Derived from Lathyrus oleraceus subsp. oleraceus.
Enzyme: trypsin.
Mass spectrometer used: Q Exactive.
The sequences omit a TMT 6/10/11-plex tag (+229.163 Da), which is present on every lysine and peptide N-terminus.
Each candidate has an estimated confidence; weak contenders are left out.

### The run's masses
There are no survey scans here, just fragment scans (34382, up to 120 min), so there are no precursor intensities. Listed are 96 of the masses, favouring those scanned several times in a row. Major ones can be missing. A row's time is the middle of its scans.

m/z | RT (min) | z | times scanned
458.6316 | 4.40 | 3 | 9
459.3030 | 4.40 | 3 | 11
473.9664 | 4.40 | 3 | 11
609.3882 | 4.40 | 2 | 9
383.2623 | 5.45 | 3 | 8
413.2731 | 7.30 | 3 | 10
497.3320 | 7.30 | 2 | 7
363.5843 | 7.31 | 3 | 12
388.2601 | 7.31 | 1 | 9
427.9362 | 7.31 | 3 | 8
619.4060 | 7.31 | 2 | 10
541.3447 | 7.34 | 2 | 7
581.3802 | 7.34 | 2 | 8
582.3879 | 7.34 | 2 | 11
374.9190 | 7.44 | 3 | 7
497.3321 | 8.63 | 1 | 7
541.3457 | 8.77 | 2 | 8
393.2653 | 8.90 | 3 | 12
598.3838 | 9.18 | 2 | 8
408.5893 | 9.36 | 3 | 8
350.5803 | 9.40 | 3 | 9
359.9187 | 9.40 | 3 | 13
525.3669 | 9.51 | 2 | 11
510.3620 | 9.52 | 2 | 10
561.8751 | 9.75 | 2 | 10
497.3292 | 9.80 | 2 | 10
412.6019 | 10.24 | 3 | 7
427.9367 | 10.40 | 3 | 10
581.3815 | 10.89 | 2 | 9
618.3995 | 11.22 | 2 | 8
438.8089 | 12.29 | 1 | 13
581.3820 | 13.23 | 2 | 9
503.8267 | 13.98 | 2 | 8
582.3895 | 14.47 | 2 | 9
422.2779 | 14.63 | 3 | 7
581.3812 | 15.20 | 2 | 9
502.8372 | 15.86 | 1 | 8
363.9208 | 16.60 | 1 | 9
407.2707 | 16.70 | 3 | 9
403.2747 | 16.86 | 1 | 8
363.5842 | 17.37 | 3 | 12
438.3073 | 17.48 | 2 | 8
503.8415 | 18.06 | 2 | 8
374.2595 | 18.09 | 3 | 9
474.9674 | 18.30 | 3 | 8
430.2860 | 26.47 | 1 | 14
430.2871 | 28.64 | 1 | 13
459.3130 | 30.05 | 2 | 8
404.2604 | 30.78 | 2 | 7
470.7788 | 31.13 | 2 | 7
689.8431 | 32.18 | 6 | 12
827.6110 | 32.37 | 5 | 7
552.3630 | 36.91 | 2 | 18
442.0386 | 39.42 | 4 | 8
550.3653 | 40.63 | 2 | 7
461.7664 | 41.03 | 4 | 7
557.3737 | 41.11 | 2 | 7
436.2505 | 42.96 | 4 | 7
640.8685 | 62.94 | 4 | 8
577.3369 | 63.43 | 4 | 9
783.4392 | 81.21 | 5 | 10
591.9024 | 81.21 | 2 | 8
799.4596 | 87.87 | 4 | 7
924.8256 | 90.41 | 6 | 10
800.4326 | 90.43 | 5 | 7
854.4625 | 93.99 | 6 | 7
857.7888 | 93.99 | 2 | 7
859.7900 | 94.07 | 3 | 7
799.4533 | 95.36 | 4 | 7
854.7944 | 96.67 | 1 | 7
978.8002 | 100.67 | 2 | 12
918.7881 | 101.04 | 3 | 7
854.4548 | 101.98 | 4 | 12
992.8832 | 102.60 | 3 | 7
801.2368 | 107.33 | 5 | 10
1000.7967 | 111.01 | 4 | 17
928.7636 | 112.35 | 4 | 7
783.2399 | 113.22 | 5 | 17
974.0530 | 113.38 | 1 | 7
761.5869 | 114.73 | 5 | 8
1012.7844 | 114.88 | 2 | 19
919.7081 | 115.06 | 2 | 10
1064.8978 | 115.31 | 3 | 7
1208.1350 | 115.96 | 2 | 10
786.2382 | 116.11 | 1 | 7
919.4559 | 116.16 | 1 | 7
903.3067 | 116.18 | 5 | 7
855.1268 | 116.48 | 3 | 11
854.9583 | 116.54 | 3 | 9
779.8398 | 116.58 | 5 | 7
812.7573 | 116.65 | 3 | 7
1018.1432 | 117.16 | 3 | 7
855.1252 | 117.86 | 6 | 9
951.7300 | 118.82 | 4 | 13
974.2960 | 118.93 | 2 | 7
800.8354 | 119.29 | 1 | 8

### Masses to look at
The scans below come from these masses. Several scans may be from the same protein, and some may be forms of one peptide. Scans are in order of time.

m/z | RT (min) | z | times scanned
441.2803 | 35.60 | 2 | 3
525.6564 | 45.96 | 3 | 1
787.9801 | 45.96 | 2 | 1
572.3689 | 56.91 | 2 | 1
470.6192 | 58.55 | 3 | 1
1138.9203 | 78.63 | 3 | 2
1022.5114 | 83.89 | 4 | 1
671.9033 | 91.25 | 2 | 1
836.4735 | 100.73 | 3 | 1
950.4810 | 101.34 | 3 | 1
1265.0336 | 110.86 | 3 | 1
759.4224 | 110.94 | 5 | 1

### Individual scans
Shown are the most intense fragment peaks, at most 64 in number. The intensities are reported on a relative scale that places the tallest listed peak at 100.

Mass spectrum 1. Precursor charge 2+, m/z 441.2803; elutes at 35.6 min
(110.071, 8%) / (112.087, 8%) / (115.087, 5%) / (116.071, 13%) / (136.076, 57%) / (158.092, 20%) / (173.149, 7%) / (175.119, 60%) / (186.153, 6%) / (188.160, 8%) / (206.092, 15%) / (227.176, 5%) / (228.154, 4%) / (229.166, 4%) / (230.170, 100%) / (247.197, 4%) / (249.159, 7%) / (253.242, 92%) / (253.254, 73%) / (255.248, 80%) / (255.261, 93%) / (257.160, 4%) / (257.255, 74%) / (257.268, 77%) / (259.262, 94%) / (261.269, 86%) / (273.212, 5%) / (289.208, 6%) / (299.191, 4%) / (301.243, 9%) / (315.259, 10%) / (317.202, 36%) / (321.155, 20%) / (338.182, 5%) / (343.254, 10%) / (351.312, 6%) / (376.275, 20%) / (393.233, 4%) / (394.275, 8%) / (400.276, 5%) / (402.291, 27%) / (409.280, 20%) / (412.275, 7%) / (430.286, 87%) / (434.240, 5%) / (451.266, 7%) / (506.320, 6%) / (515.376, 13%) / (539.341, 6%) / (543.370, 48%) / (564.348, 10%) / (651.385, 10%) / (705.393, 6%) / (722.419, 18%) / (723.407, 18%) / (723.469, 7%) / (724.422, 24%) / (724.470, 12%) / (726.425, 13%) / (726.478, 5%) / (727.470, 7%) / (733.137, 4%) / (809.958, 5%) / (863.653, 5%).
Assignment: no reliable match

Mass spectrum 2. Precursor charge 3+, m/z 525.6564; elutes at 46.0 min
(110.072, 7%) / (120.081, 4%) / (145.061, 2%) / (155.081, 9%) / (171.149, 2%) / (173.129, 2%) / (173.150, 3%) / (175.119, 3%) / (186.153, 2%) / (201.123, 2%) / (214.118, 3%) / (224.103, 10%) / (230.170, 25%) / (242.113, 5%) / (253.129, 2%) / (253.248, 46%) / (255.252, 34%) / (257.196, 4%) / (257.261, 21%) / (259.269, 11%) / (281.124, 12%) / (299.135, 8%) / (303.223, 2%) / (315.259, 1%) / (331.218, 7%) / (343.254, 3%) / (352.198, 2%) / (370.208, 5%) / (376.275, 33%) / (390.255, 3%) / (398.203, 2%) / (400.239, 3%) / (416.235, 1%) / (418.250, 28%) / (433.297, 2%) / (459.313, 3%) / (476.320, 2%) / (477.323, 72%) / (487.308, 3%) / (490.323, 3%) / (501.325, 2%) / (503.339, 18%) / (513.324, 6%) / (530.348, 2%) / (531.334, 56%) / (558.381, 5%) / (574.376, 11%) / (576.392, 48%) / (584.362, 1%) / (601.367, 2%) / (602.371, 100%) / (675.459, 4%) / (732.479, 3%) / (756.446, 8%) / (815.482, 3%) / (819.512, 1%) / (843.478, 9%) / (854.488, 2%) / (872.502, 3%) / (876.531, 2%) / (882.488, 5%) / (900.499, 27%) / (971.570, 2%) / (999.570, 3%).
Assignment: TSLAPGSGVVTK
Match confidence: 99%
Source protein: Aconitate hydratase (KIW84_024425, A0A9D4YK54)
Ion assignments: y1 = 376.275, y2 = 477.323, y3 = 576.392, y4 = 675.459, y5 = 732.479, y6 = 819.512, y7 = 876.531, b1 = 331.218, b2 = 418.250, b3 = 531.334, b4 = 602.371, b6 = 756.446, b7 = 843.478, b8 = 900.499, b9 = 999.570, y2-H2O = 459.313, y3-H2O = 558.381, b2-H2O = 400.239, b3-H2O = 513.324, b4-H2O = 584.362, b8-H2O = 882.488, a1 = 303.223, a2 = 390.255, a3 = 503.339, a4 = 574.376, a7 = 815.482, a8 = 872.502, a9 = 971.570, int(GS) = 145.061, int(PG) = 155.081, int(SL-CO) = 173.129, int(SL) = 201.123, int(PGS-H2O) = 224.103, int(PGS) = 242.113, int(PGSG) = 299.135, int(PGSGV) = 398.203, cleaved tag = 230.170

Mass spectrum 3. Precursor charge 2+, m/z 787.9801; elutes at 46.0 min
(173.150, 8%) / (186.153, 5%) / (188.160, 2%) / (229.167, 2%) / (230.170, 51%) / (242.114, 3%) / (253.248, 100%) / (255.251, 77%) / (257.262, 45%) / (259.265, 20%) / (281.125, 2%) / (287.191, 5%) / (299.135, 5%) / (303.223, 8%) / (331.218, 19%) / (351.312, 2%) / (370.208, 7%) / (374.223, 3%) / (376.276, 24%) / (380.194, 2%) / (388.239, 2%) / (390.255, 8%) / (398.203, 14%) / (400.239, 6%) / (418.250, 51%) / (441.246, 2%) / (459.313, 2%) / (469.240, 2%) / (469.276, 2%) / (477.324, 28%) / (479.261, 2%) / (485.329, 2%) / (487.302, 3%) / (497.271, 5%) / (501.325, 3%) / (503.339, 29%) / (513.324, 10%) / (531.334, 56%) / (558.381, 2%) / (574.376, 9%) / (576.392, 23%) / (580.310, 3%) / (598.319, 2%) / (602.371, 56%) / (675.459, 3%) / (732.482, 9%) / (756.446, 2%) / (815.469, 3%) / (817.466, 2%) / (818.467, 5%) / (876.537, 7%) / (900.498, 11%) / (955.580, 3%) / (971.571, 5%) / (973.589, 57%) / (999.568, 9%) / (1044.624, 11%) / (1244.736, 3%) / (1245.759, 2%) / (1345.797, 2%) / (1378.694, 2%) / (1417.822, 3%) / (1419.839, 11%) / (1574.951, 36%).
Same neutral mass as scan 2, in a different charge state and at about the same time. Recurring here: scan 2's b8, b9, y1, y2, y3, y4, y5 and y7.
Assignment: TSLAPGSGVVTK
Match confidence: 99%
Source protein: Aconitate hydratase (KIW84_024425, A0A9D4YK54)
Ion assignments: y1 = 376.276, y2 = 477.324, y3 = 576.392, y4 = 675.459, y5 = 732.482, y7 = 876.537, y8 = 973.589, y8++ = 487.302, y9 = 1044.624, y11 = 1244.736, b1 = 331.218, b2 = 418.250, b3 = 531.334, b4 = 602.371, b6 = 756.446, b8 = 900.498, b9 = 999.568, y2-H2O = 459.313, y3-H2O = 558.381, y8-H2O = 955.580, b2-H2O = 400.239, b3-H2O = 513.324, a1 = 303.223, a2 = 390.255, a3 = 503.339, a4 = 574.376, a9 = 971.571, parent = 1574.951, int(PGS) = 242.114, int(PGSG) = 299.135, int(PGSGV) = 398.203, int(PGSGVV) = 497.271, cleaved tag = 230.170

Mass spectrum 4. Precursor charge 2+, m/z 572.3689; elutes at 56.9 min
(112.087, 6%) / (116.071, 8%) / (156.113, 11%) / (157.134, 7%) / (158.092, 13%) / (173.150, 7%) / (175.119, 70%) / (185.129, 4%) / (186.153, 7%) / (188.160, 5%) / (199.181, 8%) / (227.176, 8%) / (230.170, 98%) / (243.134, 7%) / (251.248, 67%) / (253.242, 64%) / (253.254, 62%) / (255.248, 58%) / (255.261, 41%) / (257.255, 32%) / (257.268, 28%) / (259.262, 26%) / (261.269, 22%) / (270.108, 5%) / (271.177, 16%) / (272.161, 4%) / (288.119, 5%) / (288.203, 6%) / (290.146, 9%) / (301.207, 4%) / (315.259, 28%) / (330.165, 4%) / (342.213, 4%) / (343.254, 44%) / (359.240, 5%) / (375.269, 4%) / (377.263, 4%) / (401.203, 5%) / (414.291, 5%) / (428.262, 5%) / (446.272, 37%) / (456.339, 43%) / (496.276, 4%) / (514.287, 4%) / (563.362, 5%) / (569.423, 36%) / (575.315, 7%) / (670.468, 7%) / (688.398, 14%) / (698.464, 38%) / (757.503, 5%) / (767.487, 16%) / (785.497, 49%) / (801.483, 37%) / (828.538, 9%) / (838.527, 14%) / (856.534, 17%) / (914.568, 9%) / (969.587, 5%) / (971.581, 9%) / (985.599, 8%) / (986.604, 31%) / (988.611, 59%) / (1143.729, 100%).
Assignment: ILLESAIR
Match confidence: 99%
Source protein: Aconitate hydratase (KIW84_024425, A0A9D4YK54)
Ion assignments: y1 = 175.119, y2 = 288.203, y3 = 359.240, y4 = 446.272, y5 = 575.315, y6 = 688.398, y7 = 801.483, b1 = 343.254, b2 = 456.339, b3 = 569.423, b4 = 698.464, b5 = 785.497, b6 = 856.534, y1-NH3 = 158.092, y2-NH3 = 271.177, y3-NH3 = 342.213, y4-H2O = 428.262, b5-H2O = 767.487, b6-H2O = 838.527, a1 = 315.259, a4 = 670.468, a5 = 757.503, a6 = 828.538, parent-H2O++ = 563.362, parent = 1143.729, int(ESA-H2O) = 270.108, int(SAI) = 272.161, int(ESA) = 288.119, int(LES) = 330.165, int(LESA) = 401.203, imm. R-NH3 = 112.087, cleaved tag = 230.170

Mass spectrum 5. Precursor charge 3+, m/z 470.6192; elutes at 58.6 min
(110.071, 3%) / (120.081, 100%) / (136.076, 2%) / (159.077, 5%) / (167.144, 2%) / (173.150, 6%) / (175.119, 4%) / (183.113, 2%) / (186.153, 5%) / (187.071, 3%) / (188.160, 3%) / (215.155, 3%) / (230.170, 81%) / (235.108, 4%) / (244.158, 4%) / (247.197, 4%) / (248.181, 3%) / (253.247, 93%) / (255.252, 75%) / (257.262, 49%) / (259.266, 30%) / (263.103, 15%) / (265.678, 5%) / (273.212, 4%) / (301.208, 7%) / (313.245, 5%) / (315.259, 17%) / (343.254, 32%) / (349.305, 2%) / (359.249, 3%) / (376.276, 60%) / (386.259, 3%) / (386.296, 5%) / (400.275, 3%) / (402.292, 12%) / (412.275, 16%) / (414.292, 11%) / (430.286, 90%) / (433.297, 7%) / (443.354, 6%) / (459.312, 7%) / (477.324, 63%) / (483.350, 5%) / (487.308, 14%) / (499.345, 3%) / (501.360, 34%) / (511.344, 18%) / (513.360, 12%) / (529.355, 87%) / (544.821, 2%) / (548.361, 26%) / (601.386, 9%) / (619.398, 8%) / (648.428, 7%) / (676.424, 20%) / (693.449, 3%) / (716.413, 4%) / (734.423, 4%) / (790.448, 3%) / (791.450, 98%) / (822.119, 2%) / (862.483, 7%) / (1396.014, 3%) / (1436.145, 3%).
Assignment: LSVFDAATK
Match confidence: 99%
Source protein: Aconitate hydratase (KIW84_024425, A0A9D4YK54)
Ion assignments: y1 = 376.276, y2 = 477.324, y3 = 548.361, y4 = 619.398, y5 = 734.423, b1 = 343.254, b2 = 430.286, b3 = 529.355, b4 = 676.424, b5 = 791.450, b6 = 862.483, y1-NH3 = 359.249, y2-H2O = 459.312, y3-H2O++ = 265.678, y4-H2O = 601.386, y5-H2O = 716.413, b2-H2O = 412.275, b3-H2O = 511.344, a1 = 315.259, a2 = 402.292, a3 = 501.360, a4 = 648.428, int(DA-CO) = 159.077, int(DA) = 187.071, int(FD-CO) = 235.108, int(FD) = 263.103, imm. F = 120.081, cleaved tag = 230.170

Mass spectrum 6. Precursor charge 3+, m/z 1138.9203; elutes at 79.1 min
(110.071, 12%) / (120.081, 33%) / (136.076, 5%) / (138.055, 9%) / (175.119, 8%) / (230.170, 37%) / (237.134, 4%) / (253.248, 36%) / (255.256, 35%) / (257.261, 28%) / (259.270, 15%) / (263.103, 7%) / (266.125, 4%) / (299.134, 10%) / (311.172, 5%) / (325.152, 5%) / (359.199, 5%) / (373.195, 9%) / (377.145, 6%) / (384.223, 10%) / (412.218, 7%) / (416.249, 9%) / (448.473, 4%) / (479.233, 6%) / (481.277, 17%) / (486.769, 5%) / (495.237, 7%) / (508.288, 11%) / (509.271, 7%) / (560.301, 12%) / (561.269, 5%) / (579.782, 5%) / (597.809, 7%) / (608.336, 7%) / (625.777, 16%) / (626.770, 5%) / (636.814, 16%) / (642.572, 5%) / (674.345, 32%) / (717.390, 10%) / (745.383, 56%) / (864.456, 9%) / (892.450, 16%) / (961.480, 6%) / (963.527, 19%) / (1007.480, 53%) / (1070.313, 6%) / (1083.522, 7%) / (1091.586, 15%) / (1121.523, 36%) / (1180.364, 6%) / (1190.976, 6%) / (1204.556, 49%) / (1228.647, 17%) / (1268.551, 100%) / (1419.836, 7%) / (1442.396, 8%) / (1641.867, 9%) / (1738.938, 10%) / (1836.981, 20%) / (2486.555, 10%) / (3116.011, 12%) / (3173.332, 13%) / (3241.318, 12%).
Assignment: WGSNAFDNM(+15.99)LVVPPGSGIVHQVNLEYLGR
Match confidence: 99%
Source protein: Aconitate hydratase (KIW84_024425, A0A9D4YK54)
Ion assignments: y1 = 175.119, y4 = 508.288, y7 = 864.456, y8 = 963.527, y9 = 1091.586, y10 = 1228.647, y15 = 1641.867, y16 = 1738.938, b1 = 416.249, b3 = 560.301, b4 = 674.345, b5 = 745.383, b6 = 892.450, b7 = 1007.480, b8 = 1121.523, b9 = 1268.551, b9-CH4SO = 1204.556, a5 = 717.390, int(VH) = 237.134, int(FD) = 263.103, int(HQ) = 266.125, int(PGSG) = 299.134, int(FDN) = 377.145, int(PGSGI) = 412.218, int(HQVN) = 479.233, int(PPGSGI) = 509.271, imm. H = 110.071, imm. F = 120.081, imm. Y = 136.076, cleaved tag = 230.170

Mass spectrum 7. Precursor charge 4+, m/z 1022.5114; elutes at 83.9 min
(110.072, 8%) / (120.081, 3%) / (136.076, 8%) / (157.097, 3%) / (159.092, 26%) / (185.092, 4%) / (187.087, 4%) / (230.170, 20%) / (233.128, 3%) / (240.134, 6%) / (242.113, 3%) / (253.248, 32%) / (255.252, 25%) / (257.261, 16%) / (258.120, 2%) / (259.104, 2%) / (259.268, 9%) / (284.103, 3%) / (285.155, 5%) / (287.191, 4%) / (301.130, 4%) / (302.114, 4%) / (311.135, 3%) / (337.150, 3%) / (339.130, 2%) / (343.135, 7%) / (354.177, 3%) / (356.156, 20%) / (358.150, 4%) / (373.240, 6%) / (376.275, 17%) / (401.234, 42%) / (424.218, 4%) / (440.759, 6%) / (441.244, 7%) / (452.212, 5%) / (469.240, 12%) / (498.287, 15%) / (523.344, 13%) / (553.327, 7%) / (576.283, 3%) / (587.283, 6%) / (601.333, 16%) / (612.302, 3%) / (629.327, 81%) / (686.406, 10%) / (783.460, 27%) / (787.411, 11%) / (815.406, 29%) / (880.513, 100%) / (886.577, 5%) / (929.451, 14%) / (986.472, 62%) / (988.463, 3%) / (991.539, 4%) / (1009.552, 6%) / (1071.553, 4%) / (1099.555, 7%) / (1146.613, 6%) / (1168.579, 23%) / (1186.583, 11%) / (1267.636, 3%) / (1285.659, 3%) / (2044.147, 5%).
Assignment: GNPMWNGLSVPSGNLYAWDSTSTYIHEPPYFK
Match confidence: 99%
Source protein: Aconitate hydratase (KIW84_024425, A0A9D4YK54)
Ion assignments: y1 = 376.275, y2 = 523.344, y3 = 686.406, y4 = 783.460, y5 = 880.513, y5++ = 440.759, y6 = 1009.552, y7 = 1146.613, b1 = 287.191, b2 = 401.234, b3 = 498.287, b4 = 629.327, b5 = 815.406, b6 = 929.451, b7 = 986.472, b8 = 1099.555, b9 = 1186.583, b10 = 1285.659, y6-H2O = 991.539, b4-NH3 = 612.302, b9-H2O = 1168.579, a2 = 373.240, a4 = 601.333, a5 = 787.411, a8 = 1071.553, int(PS-CO) = 157.097, int(PS) = 185.092, int(PSG) = 242.113, int(SGN) = 259.104, int(NGL) = 285.155, int(WN) = 301.130, int(WD) = 302.114, int(PSGN) = 356.156, int(WNG) = 358.150, int(PSGNL) = 469.240, imm. H = 110.072, imm. F = 120.081, imm. Y = 136.076, imm. W = 159.092, cleaved tag = 230.170

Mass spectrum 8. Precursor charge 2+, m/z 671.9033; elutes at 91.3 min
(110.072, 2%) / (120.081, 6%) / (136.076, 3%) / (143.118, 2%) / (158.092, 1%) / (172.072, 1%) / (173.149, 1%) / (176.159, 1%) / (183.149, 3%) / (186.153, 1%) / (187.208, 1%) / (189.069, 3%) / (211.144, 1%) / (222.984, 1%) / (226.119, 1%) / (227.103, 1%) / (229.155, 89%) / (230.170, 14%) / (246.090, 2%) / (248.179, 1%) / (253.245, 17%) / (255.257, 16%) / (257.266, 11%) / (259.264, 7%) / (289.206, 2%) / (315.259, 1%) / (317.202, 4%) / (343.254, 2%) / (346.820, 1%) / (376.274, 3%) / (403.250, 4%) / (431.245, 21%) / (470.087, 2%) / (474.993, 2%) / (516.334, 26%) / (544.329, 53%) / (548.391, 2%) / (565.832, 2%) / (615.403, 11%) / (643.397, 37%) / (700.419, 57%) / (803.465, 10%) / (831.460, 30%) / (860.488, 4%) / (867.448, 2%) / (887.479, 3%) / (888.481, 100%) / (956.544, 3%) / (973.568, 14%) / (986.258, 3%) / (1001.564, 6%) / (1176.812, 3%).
Assignment: SNLVGMGIIPL
Match confidence: 99%
Source protein: Aconitate hydratase (KIW84_024425, A0A9D4YK54)
Ion assignments: y2 = 229.155, b1 = 317.202, b2 = 431.245, b3 = 544.329, b4 = 643.397, b5 = 700.419, b6 = 831.460, b7 = 888.481, b8 = 1001.564, y2-H2O = 211.144, a1 = 289.206, a2 = 403.250, a3 = 516.334, a4 = 615.403, a6 = 803.465, a7 = 860.488, a8 = 973.568, int(GM) = 189.069, int(GMG) = 246.090, cleaved tag = 230.170

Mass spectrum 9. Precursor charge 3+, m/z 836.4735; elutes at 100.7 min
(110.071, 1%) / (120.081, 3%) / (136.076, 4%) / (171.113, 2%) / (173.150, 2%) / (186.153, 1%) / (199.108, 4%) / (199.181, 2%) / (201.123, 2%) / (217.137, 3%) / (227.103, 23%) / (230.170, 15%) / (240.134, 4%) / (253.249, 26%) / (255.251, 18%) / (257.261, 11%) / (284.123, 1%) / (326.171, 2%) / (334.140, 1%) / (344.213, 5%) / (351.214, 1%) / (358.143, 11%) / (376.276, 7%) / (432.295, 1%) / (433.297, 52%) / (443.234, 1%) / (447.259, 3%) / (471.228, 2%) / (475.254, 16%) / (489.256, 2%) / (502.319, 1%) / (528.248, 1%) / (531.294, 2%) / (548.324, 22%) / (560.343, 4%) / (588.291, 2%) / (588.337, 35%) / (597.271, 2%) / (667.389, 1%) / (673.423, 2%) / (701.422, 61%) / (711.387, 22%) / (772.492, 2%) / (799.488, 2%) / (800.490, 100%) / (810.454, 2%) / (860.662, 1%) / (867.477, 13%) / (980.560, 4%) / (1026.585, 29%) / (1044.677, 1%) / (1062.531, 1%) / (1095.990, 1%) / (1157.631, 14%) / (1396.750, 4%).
Assignment: NMIIVPEMIGSIIGVYN(+0.98)GK
Match confidence: 99%
Source protein: 40S ribosomal protein S15-4 (KIW84_061584, A0A9D4W5F4)
Ion assignments: y1 = 376.276, y2 = 433.297, y3 = 548.324, y4 = 711.387, y5 = 810.454, y6 = 867.477, y7 = 980.560, b1 = 344.213, b2 = 475.254, b3 = 588.337, b4 = 701.422, b5 = 800.490, b7 = 1026.585, b8 = 1157.631, y3-NH3 = 531.294, b11-H2O = 1396.750, a2 = 447.259, a3 = 560.343, a4 = 673.423, a5 = 772.492, int(IG) = 171.113, int(PE-CO) = 199.108, int(SI) = 201.123, int(PE) = 227.103, int(VPE) = 326.171, int(PEM) = 358.143, int(PEMI) = 471.228, int(PEMIG) = 528.248, imm. Y = 136.076, cleaved tag = 230.170

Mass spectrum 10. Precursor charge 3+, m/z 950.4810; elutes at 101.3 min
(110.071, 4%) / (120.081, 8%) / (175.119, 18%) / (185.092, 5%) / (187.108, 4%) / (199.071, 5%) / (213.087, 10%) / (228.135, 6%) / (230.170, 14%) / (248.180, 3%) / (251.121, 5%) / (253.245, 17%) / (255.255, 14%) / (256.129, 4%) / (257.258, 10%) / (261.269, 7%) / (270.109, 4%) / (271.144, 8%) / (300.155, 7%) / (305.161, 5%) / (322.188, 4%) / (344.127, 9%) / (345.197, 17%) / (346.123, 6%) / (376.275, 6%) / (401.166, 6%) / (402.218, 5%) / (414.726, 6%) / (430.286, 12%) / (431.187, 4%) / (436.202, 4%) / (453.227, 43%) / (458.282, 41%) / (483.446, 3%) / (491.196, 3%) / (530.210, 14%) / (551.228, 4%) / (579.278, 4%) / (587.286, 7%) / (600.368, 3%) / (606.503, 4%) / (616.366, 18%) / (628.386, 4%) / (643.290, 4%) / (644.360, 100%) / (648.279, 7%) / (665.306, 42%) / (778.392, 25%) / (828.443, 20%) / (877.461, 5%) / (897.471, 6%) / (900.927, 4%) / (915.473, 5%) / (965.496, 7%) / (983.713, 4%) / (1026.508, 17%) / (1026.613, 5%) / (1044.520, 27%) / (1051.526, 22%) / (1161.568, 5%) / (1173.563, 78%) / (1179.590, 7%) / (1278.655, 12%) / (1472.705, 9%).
Assignment: DIWPSSEEIADVVQSSVLPDMFR
Match confidence: 99%
Source protein: Aconitate hydratase (KIW84_024425, A0A9D4YK54)
Ion assignments: y1 = 175.119, y2 = 322.188, y3 = 453.227, y5 = 665.306, y6 = 778.392, y7 = 877.461, y9 = 1051.526, y10 = 1179.590, y11 = 1278.655, b1 = 345.197, b2 = 458.282, b3 = 644.360, b5 = 828.443, b6 = 915.473, b7 = 1044.520, b8 = 1173.563, b11 = 1472.705, y2-NH3 = 305.161, y3-NH3 = 436.202, y4-NH3 = 551.228, y5-NH3 = 648.279, y10-H2O = 1161.568, b6-H2O = 897.471, b7-H2O = 1026.508, a2 = 430.286, a3 = 616.366, int(PS) = 185.092, int(SV) = 187.108, int(PD) = 213.087, int(VQ) = 228.135, int(IAD) = 300.155, int(PDM) = 344.127, int(SEE) = 346.123, int(PSSE) = 401.166, int(PDMF) = 491.196, int(PSSEE) = 530.210, int(PSSEEI) = 643.290, imm. F = 120.081, cleaved tag = 230.170

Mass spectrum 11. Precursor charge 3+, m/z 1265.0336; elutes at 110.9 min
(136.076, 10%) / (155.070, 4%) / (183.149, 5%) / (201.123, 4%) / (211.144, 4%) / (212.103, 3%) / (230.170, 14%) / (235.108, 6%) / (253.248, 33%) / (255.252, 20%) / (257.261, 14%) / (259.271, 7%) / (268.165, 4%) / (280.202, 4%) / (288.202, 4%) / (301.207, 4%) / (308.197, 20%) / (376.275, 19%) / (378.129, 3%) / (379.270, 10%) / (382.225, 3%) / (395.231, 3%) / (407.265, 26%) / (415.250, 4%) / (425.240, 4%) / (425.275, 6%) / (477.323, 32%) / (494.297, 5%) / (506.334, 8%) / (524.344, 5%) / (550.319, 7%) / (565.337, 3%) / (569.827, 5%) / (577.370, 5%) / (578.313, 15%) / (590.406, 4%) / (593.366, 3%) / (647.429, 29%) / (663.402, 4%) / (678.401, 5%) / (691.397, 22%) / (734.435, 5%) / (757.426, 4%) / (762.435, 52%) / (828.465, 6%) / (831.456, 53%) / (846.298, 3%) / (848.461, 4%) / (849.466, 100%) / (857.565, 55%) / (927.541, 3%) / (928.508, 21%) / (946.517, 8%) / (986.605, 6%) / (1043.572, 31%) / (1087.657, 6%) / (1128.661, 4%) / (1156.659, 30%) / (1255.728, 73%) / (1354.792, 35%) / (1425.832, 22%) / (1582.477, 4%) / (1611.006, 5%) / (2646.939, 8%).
Assignment: ANYLASPPLVVAYALAGTVDIDFDTEPIGITK
Match confidence: 99%
Source protein: Aconitate hydratase (KIW84_024425, A0A9D4YK54)
Ion assignments: y1 = 376.275, y2 = 477.323, y3 = 590.406, y4 = 647.429, y6 = 857.565, y7 = 986.605, y8 = 1087.657, b1 = 301.207, b2 = 415.250, b3 = 578.313, b4 = 691.397, b5 = 762.435, b6 = 849.466, b7 = 946.517, b8 = 1043.572, b9 = 1156.659, b10 = 1255.728, b11 = 1354.792, b12 = 1425.832, b6-H2O = 831.456, b7-H2O = 928.508, a3 = 550.319, a4 = 663.402, a5 = 734.435, a9 = 1128.661, int(PL-CO) = 183.149, int(TV) = 201.123, int(PL) = 211.144, int(AY) = 235.108, int(PIG) = 268.165, int(PPL) = 308.197, int(DFD) = 378.129, int(SPPL) = 395.231, int(PPLV) = 407.265, int(PPLVV) = 506.334, int(PPLVVA) = 577.370, imm. Y = 136.076, cleaved tag = 230.170

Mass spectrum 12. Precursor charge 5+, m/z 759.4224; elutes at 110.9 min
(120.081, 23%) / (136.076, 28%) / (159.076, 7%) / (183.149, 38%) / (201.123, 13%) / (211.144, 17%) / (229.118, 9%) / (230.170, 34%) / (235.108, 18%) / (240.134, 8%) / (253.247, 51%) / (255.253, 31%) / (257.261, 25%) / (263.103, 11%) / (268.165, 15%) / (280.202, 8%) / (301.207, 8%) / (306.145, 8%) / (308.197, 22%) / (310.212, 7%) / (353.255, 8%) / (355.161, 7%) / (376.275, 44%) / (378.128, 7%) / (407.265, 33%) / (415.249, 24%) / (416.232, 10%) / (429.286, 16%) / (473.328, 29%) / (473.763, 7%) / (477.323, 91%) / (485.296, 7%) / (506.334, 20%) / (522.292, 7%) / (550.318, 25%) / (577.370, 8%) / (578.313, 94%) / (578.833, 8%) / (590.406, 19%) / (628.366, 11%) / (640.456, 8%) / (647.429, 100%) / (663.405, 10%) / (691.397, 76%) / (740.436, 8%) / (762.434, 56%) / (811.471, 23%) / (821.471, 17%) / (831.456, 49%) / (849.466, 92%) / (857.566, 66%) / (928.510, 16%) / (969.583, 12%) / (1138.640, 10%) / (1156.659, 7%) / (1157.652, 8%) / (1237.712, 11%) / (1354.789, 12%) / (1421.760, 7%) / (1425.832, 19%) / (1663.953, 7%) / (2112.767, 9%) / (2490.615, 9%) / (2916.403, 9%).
The same neutral mass as scan 11, in a different charge state and at about the same time. The peaks in common include that scan's b9, b11, b12, y1, y2, y3, y4 and y6.
Assignment: ANYLASPPLVVAYALAGTVDIDFDTEPIGITK
Match confidence: 90%
Source protein: Aconitate hydratase (KIW84_024425, A0A9D4YK54)
Ion assignments: y1 = 376.275, y2 = 477.323, y3 = 590.406, y4 = 647.429, y6 = 857.566, y6++ = 429.286, b1 = 301.207, b2 = 415.249, b3 = 578.313, b4 = 691.397, b5 = 762.434, b6 = 849.466, b9 = 1156.659, b11 = 1354.789, b12 = 1425.832, y7-NH3 = 969.583, y7-NH3++ = 485.296, b6-H2O = 831.456, b7-H2O = 928.510, b9-H2O = 1138.640, b10-H2O = 1237.712, a3 = 550.318, a4 = 663.405, a6 = 821.471, int(AS) = 159.076, int(PL-CO) = 183.149, int(TV) = 201.123, int(PL) = 211.144, int(DI) = 229.118, int(AY) = 235.108, int(DF) = 263.103, int(PIG) = 268.165, int(AYA) = 306.145, int(PPL) = 308.197, int(PLV) = 310.212, int(DFD) = 378.128, int(PPLV) = 407.265, int(PPLVV) = 506.334, int(PPLVVA) = 577.370, imm. F = 120.081, imm. Y = 136.076, cleaved tag = 230.170

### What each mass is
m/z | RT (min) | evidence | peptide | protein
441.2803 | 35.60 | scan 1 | not assigned | -
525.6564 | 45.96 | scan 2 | TSLAPGSGVVTK | Aconitate hydratase (A0A9D4YK54)
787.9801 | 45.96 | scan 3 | TSLAPGSGVVTK | Aconitate hydratase (A0A9D4YK54)
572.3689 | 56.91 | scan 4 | ILLESAIR | Aconitate hydratase (A0A9D4YK54)
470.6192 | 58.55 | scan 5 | LSVFDAATK | Aconitate hydratase (A0A9D4YK54)
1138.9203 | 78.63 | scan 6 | WGSNAFDNM(+15.99)LVVPPGSGIVHQVNLEYLGR | Aconitate hydratase (A0A9D4YK54)
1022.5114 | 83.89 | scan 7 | GNPMWNGLSVPSGNLYAWDSTSTYIHEPPYFK | Aconitate hydratase (A0A9D4YK54)
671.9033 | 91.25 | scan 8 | SNLVGMGIIPL | Aconitate hydratase (A0A9D4YK54)
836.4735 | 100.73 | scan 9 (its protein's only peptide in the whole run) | NMIIVPEMIGSIIGVYN(+0.98)GK | 40S ribosomal protein S15-4 (A0A9D4W5F4) (rests on one peptide)
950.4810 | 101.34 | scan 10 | DIWPSSEEIADVVQSSVLPDMFR | Aconitate hydratase (A0A9D4YK54)
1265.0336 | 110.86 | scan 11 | ANYLASPPLVVAYALAGTVDIDFDTEPIGITK | Aconitate hydratase (A0A9D4YK54)
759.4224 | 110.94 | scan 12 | ANYLASPPLVVAYALAGTVDIDFDTEPIGITK | Aconitate hydratase (A0A9D4YK54)

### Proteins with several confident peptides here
- Scans 2, 3, 4, 5, 6, 7, 8, 10, 11 and 12: 8 peptides of Aconitate hydratase (KIW84_024425, A0A9D4YK54). These scans cover residues 46-53, 164-192, 474-485, 553-584, 593-615, 624-655, 756-764 and 812-822 of its 901 residues.